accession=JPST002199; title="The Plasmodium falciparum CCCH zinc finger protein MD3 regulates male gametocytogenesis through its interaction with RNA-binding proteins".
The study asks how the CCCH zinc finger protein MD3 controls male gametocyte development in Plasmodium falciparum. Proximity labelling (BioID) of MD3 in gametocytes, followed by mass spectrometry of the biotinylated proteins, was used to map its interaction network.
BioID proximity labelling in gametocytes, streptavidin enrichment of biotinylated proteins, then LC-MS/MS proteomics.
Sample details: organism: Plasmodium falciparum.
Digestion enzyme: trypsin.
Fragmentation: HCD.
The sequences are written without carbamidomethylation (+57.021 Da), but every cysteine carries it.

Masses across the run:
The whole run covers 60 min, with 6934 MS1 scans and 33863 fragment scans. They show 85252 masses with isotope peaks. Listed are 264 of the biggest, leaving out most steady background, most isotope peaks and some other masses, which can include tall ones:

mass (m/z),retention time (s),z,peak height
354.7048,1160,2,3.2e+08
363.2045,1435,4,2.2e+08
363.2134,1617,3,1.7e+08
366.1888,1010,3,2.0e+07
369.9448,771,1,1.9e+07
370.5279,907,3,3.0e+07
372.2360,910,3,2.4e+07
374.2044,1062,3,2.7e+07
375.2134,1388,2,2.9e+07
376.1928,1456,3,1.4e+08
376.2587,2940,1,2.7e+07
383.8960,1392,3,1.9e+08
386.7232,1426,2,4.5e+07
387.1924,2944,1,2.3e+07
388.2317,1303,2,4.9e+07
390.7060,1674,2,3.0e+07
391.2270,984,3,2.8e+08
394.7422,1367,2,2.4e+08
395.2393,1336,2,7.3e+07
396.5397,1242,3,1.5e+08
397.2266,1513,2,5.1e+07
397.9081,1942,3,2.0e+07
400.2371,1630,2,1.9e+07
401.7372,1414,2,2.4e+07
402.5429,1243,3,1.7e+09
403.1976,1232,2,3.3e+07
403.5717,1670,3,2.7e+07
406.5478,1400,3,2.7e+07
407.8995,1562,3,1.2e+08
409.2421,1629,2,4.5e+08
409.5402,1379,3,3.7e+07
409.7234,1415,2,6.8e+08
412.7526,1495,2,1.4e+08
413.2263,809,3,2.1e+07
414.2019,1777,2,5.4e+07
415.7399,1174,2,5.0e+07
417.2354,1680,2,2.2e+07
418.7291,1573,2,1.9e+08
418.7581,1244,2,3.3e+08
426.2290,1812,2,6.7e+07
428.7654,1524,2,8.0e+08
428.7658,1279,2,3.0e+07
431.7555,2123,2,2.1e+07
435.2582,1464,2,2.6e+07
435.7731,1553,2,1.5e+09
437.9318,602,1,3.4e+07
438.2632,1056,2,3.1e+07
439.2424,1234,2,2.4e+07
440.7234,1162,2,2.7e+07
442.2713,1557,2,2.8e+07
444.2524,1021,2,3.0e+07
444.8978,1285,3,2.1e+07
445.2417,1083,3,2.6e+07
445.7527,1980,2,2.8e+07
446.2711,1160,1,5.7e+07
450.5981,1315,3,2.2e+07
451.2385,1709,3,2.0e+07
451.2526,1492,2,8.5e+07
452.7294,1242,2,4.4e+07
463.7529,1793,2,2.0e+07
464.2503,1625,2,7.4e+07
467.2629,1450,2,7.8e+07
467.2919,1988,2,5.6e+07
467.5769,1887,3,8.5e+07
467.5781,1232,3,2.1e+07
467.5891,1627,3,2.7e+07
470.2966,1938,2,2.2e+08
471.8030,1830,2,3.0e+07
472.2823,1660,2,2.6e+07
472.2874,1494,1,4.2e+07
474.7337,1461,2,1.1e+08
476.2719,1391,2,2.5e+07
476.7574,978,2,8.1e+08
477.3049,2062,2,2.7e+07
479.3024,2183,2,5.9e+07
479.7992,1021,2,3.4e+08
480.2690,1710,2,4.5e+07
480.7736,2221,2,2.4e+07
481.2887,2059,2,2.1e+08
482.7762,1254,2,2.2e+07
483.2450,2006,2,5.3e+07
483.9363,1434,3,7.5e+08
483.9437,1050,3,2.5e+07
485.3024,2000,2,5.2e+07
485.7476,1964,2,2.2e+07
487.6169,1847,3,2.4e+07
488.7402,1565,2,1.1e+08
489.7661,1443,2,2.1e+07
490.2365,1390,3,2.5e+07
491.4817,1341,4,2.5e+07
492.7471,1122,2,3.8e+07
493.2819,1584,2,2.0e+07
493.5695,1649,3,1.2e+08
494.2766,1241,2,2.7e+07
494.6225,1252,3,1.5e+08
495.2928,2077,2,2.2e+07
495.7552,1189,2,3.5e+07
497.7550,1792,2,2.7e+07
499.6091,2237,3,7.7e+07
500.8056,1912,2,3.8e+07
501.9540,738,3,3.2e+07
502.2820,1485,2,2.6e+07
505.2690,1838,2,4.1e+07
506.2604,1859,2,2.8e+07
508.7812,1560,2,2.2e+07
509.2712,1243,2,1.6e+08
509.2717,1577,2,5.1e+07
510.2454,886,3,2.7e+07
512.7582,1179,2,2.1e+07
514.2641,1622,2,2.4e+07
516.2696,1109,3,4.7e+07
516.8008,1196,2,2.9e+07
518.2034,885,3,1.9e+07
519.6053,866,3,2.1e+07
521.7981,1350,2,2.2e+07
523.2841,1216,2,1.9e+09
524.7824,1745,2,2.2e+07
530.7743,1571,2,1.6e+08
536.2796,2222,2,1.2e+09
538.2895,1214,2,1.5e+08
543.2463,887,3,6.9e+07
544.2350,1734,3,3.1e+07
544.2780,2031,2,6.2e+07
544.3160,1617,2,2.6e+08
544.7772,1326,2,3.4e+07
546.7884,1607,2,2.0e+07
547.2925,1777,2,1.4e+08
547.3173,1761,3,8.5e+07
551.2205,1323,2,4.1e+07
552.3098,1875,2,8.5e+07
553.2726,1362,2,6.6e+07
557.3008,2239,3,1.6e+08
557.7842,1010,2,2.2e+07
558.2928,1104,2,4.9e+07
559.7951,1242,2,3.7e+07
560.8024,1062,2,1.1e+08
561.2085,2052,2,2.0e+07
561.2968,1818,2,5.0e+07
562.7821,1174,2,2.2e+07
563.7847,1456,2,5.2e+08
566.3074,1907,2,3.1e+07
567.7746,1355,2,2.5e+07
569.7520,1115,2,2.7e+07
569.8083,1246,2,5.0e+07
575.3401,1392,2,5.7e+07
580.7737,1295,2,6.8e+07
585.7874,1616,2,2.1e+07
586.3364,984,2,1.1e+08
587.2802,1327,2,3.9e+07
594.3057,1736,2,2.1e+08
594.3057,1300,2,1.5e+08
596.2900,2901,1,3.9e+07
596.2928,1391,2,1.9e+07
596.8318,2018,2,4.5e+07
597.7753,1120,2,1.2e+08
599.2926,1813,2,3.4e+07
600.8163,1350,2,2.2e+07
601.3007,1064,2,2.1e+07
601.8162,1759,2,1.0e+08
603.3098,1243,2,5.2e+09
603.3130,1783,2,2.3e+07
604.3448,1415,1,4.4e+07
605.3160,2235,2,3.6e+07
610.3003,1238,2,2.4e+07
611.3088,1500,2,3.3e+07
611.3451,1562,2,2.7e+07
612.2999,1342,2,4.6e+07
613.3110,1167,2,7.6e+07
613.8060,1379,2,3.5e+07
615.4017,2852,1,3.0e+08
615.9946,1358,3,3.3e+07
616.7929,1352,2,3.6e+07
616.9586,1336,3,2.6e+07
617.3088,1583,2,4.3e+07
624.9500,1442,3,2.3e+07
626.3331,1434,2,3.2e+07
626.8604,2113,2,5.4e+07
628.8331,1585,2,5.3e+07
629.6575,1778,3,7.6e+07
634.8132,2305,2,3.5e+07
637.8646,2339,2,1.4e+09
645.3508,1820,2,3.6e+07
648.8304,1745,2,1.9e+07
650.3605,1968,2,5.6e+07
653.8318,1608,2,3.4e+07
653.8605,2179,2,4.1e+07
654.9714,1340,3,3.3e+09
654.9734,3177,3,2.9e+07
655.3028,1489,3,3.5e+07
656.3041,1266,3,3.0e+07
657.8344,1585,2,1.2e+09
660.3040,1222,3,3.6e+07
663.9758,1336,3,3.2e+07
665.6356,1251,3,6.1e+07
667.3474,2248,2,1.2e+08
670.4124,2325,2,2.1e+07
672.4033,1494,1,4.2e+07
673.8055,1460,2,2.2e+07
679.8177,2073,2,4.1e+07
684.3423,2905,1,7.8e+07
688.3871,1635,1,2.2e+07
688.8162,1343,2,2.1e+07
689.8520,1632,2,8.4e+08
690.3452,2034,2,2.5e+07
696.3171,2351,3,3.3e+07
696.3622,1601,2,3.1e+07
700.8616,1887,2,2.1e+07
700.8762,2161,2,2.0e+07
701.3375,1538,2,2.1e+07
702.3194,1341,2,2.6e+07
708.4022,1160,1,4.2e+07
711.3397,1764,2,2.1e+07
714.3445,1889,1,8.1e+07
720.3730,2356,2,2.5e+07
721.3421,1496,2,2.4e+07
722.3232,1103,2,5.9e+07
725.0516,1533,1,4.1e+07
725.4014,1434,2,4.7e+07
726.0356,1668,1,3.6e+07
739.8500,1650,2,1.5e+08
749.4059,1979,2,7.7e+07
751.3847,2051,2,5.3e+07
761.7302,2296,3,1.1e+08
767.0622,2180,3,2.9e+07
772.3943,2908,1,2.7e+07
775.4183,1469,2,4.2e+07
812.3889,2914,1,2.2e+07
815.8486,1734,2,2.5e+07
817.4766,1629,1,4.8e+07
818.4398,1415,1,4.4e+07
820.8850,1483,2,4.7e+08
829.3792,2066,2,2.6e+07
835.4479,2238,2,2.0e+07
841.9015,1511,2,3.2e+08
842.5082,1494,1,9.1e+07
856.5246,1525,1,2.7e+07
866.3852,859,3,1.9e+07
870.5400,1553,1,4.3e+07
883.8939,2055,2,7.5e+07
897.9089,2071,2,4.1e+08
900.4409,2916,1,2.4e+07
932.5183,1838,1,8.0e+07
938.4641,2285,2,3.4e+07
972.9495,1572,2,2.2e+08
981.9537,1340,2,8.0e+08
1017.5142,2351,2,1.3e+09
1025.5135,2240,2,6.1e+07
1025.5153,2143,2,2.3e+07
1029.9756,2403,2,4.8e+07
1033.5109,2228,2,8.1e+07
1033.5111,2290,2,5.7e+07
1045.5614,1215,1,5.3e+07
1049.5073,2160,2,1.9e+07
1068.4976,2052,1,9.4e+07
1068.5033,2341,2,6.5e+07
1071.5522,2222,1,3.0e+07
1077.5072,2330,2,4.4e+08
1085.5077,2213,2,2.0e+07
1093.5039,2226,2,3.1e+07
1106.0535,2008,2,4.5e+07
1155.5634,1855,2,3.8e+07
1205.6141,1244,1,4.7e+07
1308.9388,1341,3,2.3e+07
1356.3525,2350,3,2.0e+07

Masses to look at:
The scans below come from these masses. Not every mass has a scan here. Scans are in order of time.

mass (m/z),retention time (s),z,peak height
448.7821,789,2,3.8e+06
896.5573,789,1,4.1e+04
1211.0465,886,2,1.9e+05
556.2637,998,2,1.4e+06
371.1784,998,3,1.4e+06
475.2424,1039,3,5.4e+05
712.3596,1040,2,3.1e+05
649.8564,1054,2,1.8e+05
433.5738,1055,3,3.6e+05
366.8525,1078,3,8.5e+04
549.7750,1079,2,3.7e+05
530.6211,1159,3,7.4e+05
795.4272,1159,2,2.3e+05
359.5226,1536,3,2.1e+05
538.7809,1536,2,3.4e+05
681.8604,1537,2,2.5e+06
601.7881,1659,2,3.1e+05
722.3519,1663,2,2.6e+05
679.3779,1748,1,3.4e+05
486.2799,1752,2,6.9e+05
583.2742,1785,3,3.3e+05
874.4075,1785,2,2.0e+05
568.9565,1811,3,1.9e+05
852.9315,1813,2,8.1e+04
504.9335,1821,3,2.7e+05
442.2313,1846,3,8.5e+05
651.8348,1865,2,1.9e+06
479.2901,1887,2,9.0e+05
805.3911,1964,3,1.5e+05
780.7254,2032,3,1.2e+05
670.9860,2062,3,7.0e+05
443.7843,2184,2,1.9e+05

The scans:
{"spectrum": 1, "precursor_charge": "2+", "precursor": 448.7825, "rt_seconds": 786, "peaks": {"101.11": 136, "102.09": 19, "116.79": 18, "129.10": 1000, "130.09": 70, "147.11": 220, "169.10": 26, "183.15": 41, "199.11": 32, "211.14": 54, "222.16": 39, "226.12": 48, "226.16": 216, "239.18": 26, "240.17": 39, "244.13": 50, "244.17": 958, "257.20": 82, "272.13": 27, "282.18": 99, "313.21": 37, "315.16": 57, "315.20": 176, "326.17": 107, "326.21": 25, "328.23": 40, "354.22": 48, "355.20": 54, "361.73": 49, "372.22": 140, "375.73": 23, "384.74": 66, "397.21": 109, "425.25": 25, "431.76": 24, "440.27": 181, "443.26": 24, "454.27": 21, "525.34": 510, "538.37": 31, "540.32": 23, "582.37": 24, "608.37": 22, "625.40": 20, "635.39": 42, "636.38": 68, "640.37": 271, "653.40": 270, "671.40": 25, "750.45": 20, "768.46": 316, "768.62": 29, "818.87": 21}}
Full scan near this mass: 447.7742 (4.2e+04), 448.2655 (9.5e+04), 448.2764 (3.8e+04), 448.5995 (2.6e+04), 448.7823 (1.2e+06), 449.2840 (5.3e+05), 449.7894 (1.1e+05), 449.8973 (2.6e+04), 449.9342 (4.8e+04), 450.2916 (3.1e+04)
ID: KKDPLAPK 0.99
Interpreted peaks: 147.11 [y1 +K]; 244.17 [y2 +P]; 315.20 [y3 +A]; 525.34 [y5 +PL]; 640.37 [y6 +D]; 768.46 [y7 +K]; 384.74 [y7²⁺]; 257.20 [b2 +KK]; 372.22 [b3 +D]; 582.37 [b5 +PL]; 653.40 [b6 +A]; 750.45 [b7 +P]; 375.73 [b7²⁺]; 129.10 [y1-H2O]; 130.09 [y1-NH3]; 226.16 [y2-H2O]; 239.18 [b2-H2O]; 240.17 [b2-NH3]; 354.22 [b3-H2O]; 355.20 [b3-NH3]; 635.39 [b6-H2O]; 636.38 [b6-NH3]; 101.11 [a1]; 625.40 [a6]; 440.27 [p-NH3²⁺]; 169.10 [internal-AP]; 183.15 [internal-PL-CO]; 211.14 [internal-PL]; 282.18 [internal-PLA]; 326.17 [internal-DPL]; 397.21 [internal-DPLA]; 454.27 [internal-KDPL]

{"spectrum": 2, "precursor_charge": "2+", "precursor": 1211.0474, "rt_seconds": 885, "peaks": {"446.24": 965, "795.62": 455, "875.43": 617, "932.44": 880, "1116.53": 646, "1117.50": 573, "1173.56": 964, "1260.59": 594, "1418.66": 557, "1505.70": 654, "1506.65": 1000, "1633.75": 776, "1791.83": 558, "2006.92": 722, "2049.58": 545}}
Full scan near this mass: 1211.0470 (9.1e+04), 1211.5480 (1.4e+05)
ID: GASAQSGASAQSGTSGPSGPSGTSPSSR 0.90
Interpreted peaks: 446.24 [y4]; 875.43 [y9]; 932.44 [y10 +G]; 1116.53 [y12 +PS]; 1173.56 [y13 +G]; 1260.59 [y14 +S]; 1418.66 [y16 +GT]; 1505.70 [y17 +S]; 1633.75 [y18 +Q]; 1791.83 [y20 +SA]; 2006.92 [y23 +SGA]

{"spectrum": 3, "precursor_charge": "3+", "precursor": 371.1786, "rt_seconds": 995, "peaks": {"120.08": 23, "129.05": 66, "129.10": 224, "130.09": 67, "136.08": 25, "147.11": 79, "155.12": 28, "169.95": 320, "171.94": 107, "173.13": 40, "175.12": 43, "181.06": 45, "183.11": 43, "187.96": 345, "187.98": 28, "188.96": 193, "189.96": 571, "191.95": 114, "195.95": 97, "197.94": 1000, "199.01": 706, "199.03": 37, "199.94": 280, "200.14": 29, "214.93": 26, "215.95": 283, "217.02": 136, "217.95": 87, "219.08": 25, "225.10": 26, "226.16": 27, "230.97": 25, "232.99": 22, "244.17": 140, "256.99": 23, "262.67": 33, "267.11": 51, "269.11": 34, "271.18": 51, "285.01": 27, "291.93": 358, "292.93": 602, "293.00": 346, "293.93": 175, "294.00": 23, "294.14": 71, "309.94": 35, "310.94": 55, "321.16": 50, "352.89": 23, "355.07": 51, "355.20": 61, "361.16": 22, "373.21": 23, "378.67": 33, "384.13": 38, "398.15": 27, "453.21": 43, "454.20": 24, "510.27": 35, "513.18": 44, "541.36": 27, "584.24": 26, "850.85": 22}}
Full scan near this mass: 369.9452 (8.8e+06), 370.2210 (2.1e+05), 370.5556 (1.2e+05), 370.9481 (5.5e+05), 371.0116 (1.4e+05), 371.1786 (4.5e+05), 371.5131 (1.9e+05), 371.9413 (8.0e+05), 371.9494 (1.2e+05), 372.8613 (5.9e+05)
ID: QNIDMHEPK 0.90
Interpreted peaks: 147.11 [y1 +K]; 244.17 [y2 +P]; 373.21 [y3 +E]; 510.27 [y4 +H]; 321.16 [y5²⁺ +M]; 378.67 [y6²⁺ +D]; 129.10 [y1-H2O]; 130.09 [y1-NH3]; 226.16 [y2-H2O]; 355.20 [y3-H2O]; 225.10 [b2-H2O]; 453.21 [b4-H2O]; 584.24 [b5-H2O]; 361.16 [b6-H2O²⁺]

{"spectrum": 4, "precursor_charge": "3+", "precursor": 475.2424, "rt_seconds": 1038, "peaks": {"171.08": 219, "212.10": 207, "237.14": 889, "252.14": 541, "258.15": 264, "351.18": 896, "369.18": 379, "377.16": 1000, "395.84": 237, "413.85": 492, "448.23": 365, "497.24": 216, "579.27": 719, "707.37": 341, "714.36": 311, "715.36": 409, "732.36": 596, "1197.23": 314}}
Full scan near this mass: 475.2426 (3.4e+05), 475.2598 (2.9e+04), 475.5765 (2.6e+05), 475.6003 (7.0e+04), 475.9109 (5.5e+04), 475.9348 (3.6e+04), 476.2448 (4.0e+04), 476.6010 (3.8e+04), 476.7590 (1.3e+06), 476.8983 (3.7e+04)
ID: VHNPMINTNQQK 0.90
Interpreted peaks: 732.36 [y6]; 237.14 [b2 +VH]; 351.18 [b3 +N]; 448.23 [b4 +P]; 579.27 [b5 +M]; 258.15 [y2-NH3]; 714.36 [y6-H2O]; 212.10 [internal-NP]

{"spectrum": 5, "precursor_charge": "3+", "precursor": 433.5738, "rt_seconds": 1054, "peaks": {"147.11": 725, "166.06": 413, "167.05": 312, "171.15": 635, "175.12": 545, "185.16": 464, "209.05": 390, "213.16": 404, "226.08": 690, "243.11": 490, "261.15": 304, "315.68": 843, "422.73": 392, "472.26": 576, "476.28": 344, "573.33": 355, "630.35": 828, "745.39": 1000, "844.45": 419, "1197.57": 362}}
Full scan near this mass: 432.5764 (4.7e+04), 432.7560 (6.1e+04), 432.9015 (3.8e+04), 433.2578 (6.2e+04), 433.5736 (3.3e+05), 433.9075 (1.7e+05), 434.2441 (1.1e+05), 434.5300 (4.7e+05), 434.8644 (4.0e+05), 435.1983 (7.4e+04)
ID: NQLVVDGPSKGGK 0.99
Interpreted peaks: 147.11 [y1 +K]; 261.15 [y3 +GG]; 476.28 [y5 +SK]; 573.33 [y6 +P]; 630.35 [y7 +G]; 315.68 [y7²⁺]; 745.39 [y8 +D]; 844.45 [y9 +V]; 422.73 [y9²⁺]; 472.26 [y10²⁺ +V]; 243.11 [b2 +NQ]; 226.08 [b2-NH3]; 185.16 [internal-LV-CO]; 213.16 [internal-LV]

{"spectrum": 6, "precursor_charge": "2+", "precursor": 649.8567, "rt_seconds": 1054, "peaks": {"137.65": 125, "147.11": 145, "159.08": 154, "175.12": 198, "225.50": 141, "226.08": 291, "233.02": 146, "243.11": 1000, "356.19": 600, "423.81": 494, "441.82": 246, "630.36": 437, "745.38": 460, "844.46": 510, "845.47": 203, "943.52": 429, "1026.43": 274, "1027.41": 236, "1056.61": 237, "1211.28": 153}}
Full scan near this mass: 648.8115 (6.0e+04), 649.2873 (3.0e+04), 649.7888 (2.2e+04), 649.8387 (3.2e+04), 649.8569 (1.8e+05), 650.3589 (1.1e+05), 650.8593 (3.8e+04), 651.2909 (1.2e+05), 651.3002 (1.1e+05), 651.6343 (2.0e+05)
Same neutral mass as scan 5, in a different charge state and at about the same time. Recurring here: scan 5's b2, y1, y7, y8 and y9.
ID: NQLVVDGPSKGGK 0.99
Interpreted peaks: 147.11 [y1 +K]; 630.36 [y7]; 745.38 [y8 +D]; 844.46 [y9 +V]; 943.52 [y10 +V]; 1056.61 [y11 +L]; 243.11 [b2 +NQ]; 356.19 [b3 +L]; 226.08 [b2-NH3]

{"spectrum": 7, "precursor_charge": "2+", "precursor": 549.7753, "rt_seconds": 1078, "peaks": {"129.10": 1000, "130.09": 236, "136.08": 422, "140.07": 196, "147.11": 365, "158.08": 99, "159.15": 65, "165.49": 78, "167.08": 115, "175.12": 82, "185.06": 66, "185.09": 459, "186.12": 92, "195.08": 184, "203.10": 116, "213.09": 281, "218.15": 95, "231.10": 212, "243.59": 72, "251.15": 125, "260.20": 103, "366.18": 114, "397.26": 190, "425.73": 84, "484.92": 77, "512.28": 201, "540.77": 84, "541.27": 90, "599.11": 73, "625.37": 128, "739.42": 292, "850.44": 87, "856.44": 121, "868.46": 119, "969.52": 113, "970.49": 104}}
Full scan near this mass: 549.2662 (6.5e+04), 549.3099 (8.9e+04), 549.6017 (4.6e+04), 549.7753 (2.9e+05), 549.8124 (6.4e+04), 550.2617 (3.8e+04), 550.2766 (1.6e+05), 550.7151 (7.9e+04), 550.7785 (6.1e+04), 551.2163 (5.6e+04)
ID: ETENLDHLK 0.99
Interpreted peaks: 147.11 [y1 +K]; 260.20 [y2 +L]; 397.26 [y3 +H]; 512.28 [y4 +D]; 625.37 [y5 +L]; 739.42 [y6 +N]; 868.46 [y7 +E]; 231.10 [b2 +ET]; 129.10 [y1-H2O]; 130.09 [y1-NH3]; 850.44 [y7-H2O]; 425.73 [y7-H2O²⁺]; 213.09 [b2-H2O]; 203.10 [a2]; 540.77 [p-H2O²⁺]; 541.27 [p-NH3²⁺]; 251.15 [internal-HL]; 366.18 [internal-LDH]

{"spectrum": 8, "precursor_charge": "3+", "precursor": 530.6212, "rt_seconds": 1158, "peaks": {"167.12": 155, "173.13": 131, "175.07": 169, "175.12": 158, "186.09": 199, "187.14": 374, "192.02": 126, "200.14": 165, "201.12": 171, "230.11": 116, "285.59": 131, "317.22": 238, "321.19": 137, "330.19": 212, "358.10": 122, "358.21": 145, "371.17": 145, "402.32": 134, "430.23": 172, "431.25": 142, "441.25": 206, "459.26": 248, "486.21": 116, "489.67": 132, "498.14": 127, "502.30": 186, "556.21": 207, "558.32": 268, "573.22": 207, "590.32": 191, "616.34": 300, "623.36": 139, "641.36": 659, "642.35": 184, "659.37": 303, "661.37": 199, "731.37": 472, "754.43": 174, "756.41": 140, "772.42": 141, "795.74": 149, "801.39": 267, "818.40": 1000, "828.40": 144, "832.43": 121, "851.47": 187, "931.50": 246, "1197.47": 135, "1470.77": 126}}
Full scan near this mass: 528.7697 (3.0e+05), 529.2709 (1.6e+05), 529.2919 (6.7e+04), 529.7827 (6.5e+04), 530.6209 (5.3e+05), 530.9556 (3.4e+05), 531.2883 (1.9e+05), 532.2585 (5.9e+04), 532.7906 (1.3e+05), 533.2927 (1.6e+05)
ID: KTQTVTISDNANAVK 0.99
Interpreted peaks: 317.22 [y3 +AVK]; 502.30 [y5 +AN]; 616.34 [y6 +N]; 731.37 [y7 +D]; 818.40 [y8 +S]; 358.21 [b3 +KTQ]; 459.26 [b4 +T]; 558.32 [b5 +V]; 659.37 [b6 +T]; 330.19 [b6²⁺]; 441.25 [b4-H2O]; 641.36 [b6-H2O]; 642.35 [b6-NH3]; 321.19 [b6-H2O²⁺]; 173.13 [internal-TV-CO]; 186.09 [internal-NA]; 201.12 [internal-TV]; 230.11 [internal-TQ]; 371.17 [internal-NANA]

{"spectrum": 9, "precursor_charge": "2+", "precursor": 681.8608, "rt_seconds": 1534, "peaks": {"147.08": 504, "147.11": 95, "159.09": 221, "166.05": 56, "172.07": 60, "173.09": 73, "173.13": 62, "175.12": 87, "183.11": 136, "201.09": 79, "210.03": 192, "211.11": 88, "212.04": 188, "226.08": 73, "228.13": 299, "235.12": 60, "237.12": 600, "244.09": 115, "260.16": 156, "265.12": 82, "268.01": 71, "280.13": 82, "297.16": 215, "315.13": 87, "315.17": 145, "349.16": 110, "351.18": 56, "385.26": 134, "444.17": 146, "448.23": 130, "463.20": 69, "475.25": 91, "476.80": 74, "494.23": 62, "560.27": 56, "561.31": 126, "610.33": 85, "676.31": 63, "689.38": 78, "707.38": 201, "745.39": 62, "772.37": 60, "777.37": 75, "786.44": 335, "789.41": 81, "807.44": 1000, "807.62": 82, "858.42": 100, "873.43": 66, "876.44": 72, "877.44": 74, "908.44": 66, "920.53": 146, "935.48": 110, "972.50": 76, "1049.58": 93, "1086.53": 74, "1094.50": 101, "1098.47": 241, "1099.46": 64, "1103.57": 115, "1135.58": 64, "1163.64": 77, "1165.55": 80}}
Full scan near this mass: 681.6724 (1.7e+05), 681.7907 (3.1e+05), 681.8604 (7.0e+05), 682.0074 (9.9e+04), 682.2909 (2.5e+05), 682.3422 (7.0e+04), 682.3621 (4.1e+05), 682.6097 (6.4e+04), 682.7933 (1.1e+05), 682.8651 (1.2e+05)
ID: LNSLNNPHNVLQ 0.99
Interpreted peaks: 147.08 [y1 +Q]; 260.16 [y2 +L]; 610.33 [y5 +HNV]; 707.38 [y6 +P]; 935.48 [y8 +NN]; 1135.58 [y10 +SL]; 228.13 [b2 +LN]; 315.17 [b3 +S]; 1103.57 [b10]; 211.11 [b2-NH3]; 297.16 [b3-H2O]; 873.43 [b8-NH3]; 494.23 [b9-NH3²⁺]; 1086.53 [b10-NH3]; 349.16 [internal-NPH]; 351.18 [internal-HNV]; 448.23 [internal-PHNV]; 463.20 [internal-NNPH]; 561.31 [internal-PHNVL]

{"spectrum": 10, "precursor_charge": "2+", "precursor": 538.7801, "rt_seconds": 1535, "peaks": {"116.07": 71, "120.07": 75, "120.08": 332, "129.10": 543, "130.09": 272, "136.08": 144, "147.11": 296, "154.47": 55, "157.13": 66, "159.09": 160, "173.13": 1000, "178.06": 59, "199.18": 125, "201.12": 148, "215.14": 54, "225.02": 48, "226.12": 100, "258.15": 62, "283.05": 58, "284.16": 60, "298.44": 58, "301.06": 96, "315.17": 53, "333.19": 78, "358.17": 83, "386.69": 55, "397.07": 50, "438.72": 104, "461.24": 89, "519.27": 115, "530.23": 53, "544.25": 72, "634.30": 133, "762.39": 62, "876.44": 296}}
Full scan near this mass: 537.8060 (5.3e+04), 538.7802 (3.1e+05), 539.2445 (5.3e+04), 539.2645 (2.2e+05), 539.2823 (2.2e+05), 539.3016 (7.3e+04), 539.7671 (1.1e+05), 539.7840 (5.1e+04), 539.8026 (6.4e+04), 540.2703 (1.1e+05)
ID: SINKDWWK 0.99
Interpreted peaks: 147.11 [y1 +K]; 333.19 [y2 +W]; 519.27 [y3 +W]; 634.30 [y4 +D]; 762.39 [y5 +K]; 876.44 [y6 +N]; 438.72 [y6²⁺]; 201.12 [b2 +SI]; 315.17 [b3 +N]; 129.10 [y1-H2O]; 130.09 [y1-NH3]; 173.13 [a2]; 358.17 [internal-NKD]; 544.25 [internal-NKDW]; 159.09 [W immonium]

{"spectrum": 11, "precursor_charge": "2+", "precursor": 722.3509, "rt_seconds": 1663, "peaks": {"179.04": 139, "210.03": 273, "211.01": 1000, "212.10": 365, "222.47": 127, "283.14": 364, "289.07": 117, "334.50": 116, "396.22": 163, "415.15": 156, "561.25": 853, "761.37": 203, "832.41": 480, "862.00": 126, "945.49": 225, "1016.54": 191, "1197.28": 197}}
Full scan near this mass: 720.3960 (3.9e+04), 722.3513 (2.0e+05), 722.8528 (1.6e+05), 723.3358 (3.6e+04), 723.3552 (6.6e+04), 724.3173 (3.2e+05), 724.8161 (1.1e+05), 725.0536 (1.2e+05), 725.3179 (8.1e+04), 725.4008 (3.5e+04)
ID: DTPNALASLPSDDK 0.90
Interpreted peaks: 561.25 [y5]; 761.37 [y7 +SL]; 832.41 [y8 +A]; 945.49 [y9 +L]; 283.14 [internal-PNA]; 396.22 [internal-PNAL]; 415.15 [internal-PSDD]

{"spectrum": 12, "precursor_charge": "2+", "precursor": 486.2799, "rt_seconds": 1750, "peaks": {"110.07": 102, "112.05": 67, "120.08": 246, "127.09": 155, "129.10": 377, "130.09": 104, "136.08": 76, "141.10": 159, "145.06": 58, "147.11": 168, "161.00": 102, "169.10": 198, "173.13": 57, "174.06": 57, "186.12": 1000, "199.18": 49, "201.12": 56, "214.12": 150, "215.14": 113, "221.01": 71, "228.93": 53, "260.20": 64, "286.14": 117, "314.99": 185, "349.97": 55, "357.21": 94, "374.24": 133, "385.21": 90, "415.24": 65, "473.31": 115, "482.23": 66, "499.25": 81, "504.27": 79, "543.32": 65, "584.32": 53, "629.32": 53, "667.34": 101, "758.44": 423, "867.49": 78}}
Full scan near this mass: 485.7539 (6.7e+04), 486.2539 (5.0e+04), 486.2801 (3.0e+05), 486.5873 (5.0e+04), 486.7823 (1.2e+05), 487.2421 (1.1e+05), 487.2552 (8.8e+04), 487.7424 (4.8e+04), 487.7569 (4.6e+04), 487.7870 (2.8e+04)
ID: NVGDIVNLK 0.99
Interpreted peaks: 147.11 [y1 +K]; 260.20 [y2 +L]; 374.24 [y3 +N]; 473.31 [y4 +V]; 758.44 [y7 +GDI]; 214.12 [b2 +NV]; 499.25 [b5 +GDI]; 129.10 [y1-H2O]; 130.09 [y1-NH3]; 357.21 [y3-NH3]; 482.23 [b5-NH3]; 186.12 [a2]; 286.14 [internal-GDI]; 385.21 [internal-VGDI]

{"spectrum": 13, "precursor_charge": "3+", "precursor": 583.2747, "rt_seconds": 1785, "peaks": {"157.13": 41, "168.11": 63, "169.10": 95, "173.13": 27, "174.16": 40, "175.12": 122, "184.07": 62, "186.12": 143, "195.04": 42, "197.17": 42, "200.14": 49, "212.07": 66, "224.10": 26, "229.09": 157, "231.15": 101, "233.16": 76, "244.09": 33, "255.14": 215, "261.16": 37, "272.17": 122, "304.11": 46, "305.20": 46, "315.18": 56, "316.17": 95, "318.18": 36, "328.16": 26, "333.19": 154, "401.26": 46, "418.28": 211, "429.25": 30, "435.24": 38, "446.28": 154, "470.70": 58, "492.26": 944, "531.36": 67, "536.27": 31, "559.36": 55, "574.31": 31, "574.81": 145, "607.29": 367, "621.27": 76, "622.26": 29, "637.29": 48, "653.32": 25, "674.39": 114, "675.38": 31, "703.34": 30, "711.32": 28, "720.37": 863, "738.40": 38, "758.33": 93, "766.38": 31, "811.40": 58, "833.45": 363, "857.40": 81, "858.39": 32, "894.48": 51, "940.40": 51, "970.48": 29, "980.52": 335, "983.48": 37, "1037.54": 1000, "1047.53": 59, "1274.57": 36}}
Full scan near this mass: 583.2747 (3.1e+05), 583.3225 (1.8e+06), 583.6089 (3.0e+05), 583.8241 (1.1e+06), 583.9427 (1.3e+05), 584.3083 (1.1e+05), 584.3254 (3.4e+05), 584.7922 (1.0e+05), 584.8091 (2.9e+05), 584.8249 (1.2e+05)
ID: NNVFSDTIVHNMNDK 0.90
Interpreted peaks: 621.27 [y5]; 758.33 [y6 +H]; 857.40 [y7 +V]; 970.48 [y8 +I]; 536.27 [y9²⁺ +T]; 637.29 [y11²⁺ +SD]; 229.09 [b2 +NN]; 328.16 [b3 +V]; 212.07 [b2-NH3]
Likely also present: KGFILDGYPR/2 at m/z 583.32, with 175.12 [y1]; 186.12 [b2]; 272.17 [y2]; 333.19 [b3]; 435.24 [y3]; 446.28 [b4]; 492.26 [y4]; 559.36 [b5]; 607.29 [y5]; 674.39 [b6]; 720.37 [y6]; 833.45 [y7]; 894.48 [b8]; 980.52 [y8]; 1037.54 [y9]

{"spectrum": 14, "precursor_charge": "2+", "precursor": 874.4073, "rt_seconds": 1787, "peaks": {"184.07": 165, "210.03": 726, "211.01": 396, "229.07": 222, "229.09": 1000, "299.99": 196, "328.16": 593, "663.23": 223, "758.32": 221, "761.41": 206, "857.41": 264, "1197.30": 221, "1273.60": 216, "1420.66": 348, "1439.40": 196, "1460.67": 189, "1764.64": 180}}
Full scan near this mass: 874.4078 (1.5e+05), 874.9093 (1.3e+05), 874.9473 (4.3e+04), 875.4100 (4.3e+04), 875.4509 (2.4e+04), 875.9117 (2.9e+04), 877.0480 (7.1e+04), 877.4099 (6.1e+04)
The same neutral mass as scan 13, in a different charge state and at about the same time. Recurring here: that scan's b2, b3, y6 and y7.
ID: NNVFSDTIVHNMNDK 0.90
Interpreted peaks: 758.32 [y6]; 857.41 [y7 +V]; 1273.60 [y11]; 1420.66 [y12 +F]; 229.09 [b2 +NN]; 328.16 [b3 +V]

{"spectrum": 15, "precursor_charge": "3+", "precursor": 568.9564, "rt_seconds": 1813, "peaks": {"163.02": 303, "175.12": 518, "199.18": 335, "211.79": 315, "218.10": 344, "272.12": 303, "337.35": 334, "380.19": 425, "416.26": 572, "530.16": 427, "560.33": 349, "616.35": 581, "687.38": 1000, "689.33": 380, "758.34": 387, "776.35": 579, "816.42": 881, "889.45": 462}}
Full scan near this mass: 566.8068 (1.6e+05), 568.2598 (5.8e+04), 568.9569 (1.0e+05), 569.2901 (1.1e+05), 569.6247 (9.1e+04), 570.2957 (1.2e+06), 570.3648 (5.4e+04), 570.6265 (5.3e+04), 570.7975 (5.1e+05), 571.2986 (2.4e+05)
ID: HLEPPDSLEAAEAGIR 0.99
Interpreted peaks: 175.12 [y1 +R]; 416.26 [y4 +AGI]; 616.35 [y6 +AE]; 687.38 [y7 +A]; 816.42 [y8 +E]; 380.19 [b3 +HLE]; 689.33 [b6 +PPD]; 776.35 [b7 +S]; 889.45 [b8 +L]; 758.34 [b7-H2O]; 272.12 [internal-EAA]

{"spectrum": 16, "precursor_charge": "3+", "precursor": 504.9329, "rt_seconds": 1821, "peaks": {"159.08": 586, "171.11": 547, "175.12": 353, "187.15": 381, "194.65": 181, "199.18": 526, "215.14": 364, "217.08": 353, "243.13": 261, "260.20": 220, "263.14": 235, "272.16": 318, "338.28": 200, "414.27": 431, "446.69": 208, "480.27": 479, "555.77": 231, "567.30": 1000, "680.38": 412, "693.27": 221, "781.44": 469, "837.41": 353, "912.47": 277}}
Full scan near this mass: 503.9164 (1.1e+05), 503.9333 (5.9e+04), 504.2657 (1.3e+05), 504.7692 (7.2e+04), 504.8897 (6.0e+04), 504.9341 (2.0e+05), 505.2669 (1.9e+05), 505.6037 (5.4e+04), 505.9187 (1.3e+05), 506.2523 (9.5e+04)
ID: SALITDMTISPHAR 0.99
Interpreted peaks: 175.12 [y1 +R]; 480.27 [y4 +PHA]; 567.30 [y5 +S]; 680.38 [y6 +I]; 781.44 [y7 +T]; 912.47 [y8 +M]; 159.08 [b2 +SA]; 272.16 [b3 +L]; 555.77 [y10-H2O²⁺]; 187.15 [internal-IT-CO]; 215.14 [internal-IT]; 217.08 [internal-TD]

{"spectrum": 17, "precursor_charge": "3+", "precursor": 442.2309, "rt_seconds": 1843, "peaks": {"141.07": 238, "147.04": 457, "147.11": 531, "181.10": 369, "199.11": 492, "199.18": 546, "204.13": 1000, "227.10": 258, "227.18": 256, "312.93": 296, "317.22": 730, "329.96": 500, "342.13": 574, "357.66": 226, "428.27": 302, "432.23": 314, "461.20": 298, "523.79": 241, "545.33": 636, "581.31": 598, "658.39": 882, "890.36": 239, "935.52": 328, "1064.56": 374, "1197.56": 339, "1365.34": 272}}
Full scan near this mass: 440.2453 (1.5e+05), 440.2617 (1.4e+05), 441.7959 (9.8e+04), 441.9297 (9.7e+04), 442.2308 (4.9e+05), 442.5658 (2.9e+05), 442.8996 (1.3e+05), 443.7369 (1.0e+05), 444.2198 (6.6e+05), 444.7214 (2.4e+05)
ID: YPEDFKLDIGK 0.99
Interpreted peaks: 147.11 [y1 +K]; 204.13 [y2 +G]; 317.22 [y3 +I]; 545.33 [y5 +LD]; 935.52 [y8 +DFK]; 1064.56 [y9 +E]; 581.31 [y10²⁺ +P]; 523.79 [y9-H2O²⁺]; 342.13 [internal-PED]

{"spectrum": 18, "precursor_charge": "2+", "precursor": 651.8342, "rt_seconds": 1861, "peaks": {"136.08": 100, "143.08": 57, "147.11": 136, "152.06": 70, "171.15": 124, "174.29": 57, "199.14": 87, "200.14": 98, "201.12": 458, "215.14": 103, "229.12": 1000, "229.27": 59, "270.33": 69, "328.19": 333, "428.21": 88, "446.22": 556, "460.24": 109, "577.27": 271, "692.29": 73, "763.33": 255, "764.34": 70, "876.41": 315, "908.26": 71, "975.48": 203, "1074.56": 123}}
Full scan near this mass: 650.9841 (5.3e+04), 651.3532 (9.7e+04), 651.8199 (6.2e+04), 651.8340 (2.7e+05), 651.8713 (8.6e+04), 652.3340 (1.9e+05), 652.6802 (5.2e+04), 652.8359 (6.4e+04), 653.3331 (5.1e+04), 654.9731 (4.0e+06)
ID: VEVVLADMPSDK 0.99
Interpreted peaks: 147.11 [y1 +K]; 446.22 [y4 +PSD]; 577.27 [y5 +M]; 692.29 [y6 +D]; 763.33 [y7 +A]; 876.41 [y8 +L]; 975.48 [y9 +V]; 1074.56 [y10 +V]; 229.12 [b2 +VE]; 328.19 [b3 +V]; 428.21 [y4-H2O]; 201.12 [a2]; 171.15 [internal-VV-CO]; 199.14 [internal-VV]

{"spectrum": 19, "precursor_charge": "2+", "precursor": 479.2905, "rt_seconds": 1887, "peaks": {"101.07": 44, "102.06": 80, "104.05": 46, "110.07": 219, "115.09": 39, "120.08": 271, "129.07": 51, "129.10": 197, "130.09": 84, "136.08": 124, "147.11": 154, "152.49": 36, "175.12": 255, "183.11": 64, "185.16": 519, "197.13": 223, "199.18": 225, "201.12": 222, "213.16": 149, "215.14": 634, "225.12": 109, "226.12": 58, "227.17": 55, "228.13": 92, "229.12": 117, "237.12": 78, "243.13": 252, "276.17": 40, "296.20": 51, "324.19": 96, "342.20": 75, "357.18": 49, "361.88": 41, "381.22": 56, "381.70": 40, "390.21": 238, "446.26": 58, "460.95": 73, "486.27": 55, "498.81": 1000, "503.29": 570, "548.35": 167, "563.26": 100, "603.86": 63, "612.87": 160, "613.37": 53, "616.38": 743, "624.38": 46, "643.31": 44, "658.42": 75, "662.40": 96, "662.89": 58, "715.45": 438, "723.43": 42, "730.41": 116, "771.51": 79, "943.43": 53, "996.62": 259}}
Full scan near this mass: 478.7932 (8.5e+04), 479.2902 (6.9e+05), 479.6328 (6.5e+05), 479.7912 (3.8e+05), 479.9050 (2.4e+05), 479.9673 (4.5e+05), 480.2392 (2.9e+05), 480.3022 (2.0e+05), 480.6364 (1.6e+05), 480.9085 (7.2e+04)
ID: ELVLLNTR 0.99
Interpreted peaks: 175.12 [y1 +R]; 276.17 [y2 +T]; 390.21 [y3 +N]; 503.29 [y4 +L]; 616.38 [y5 +L]; 715.45 [y6 +V]; 243.13 [b2 +EL]; 342.20 [b3 +V]; 486.27 [y4-NH3]; 225.12 [b2-H2O]; 324.19 [b3-H2O]; 102.06 [a1]; 215.14 [a2]

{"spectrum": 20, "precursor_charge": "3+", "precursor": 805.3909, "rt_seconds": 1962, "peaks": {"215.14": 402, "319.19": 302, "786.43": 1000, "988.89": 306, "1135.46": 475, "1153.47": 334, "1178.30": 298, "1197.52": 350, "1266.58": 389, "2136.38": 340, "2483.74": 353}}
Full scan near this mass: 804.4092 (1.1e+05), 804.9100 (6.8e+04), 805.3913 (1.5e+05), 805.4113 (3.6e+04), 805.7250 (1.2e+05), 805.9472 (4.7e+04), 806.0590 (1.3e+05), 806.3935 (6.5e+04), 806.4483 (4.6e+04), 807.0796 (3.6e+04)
ID: EINNEHTNSNIFTNPLQEATK 0.60
Interpreted peaks: 319.19 [y3 +ATK]; 786.43 [y7]; 1153.47 [b10]; 1266.58 [b11 +I]; 1135.46 [b10-H2O]; 215.14 [a2]

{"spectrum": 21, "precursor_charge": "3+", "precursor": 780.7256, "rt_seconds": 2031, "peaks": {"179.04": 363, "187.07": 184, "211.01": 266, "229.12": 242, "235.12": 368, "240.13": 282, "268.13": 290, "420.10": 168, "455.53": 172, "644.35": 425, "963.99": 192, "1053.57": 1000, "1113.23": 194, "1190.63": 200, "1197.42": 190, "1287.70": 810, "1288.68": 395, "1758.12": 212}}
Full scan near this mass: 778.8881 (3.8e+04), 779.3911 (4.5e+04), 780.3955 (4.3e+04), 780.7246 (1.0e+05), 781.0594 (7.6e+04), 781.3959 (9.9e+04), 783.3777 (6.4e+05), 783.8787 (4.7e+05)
ID: EGVEFAGYTVPHPTQPEINVR 0.60
Interpreted peaks: 1053.57 [y9]; 1190.63 [y10 +H]; 644.35 [y11²⁺ +P]; 187.07 [b2 +EG]; 268.13 [b3-H2O]; 229.12 [internal-VE]; 235.12 [internal-PH]

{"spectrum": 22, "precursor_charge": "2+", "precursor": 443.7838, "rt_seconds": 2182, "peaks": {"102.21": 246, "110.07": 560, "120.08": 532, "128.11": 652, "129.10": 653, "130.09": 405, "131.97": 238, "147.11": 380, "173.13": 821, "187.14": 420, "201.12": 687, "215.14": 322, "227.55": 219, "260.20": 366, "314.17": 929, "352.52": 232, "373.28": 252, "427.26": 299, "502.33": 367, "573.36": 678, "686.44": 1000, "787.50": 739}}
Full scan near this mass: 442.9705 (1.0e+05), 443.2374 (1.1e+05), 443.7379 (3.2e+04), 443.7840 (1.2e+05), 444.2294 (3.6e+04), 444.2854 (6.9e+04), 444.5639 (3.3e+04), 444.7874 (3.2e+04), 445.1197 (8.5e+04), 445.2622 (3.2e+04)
ID: VTLAEIIK 0.99
Interpreted peaks: 147.11 [y1 +K]; 260.20 [y2 +I]; 373.28 [y3 +I]; 502.33 [y4 +E]; 573.36 [y5 +A]; 686.44 [y6 +L]; 787.50 [y7 +T]; 201.12 [b2 +VT]; 129.10 [y1-H2O]; 130.09 [y1-NH3]; 173.13 [a2]; 187.14 [internal-TL-CO]; 215.14 [internal-TL]; 314.17 [internal-LAE]; 427.26 [internal-LAEI]

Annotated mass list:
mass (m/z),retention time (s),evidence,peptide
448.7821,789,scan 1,KKDPLAPK
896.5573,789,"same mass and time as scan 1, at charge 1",KKDPLAPK
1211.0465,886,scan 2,GASAQSGASAQSGTSGPSGPSGTSPSSR
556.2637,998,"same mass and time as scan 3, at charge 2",QNIDMHEPK
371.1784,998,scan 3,QNIDMHEPK
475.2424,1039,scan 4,VHNPMINTNQQK
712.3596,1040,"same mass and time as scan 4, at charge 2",VHNPMINTNQQK
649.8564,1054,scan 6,NQLVVDGPSKGGK
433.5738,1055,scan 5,NQLVVDGPSKGGK
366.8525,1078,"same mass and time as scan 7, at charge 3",ETENLDHLK
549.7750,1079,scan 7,ETENLDHLK
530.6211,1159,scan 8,KTQTVTISDNANAVK
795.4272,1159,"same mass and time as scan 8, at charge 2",KTQTVTISDNANAVK
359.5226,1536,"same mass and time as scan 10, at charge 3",SINKDWWK
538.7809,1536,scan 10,SINKDWWK
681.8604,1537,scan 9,LNSLNNPHNVLQ
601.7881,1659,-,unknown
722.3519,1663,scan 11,DTPNALASLPSDDK
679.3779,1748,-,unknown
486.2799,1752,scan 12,NVGDIVNLK
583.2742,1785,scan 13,NNVFSDTIVHNMNDK
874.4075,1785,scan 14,NNVFSDTIVHNMNDK
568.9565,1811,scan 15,HLEPPDSLEAAEAGIR
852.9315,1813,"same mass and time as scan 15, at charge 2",HLEPPDSLEAAEAGIR
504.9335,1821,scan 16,SALITDMTISPHAR
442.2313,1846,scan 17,YPEDFKLDIGK
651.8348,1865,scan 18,VEVVLADMPSDK
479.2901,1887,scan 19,ELVLLNTR
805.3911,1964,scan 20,EINNEHTNSNIFTNPLQEATK (uncertain)
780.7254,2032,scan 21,EGVEFAGYTVPHPTQPEINVR (uncertain)
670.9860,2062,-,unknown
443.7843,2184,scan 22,VTLAEIIK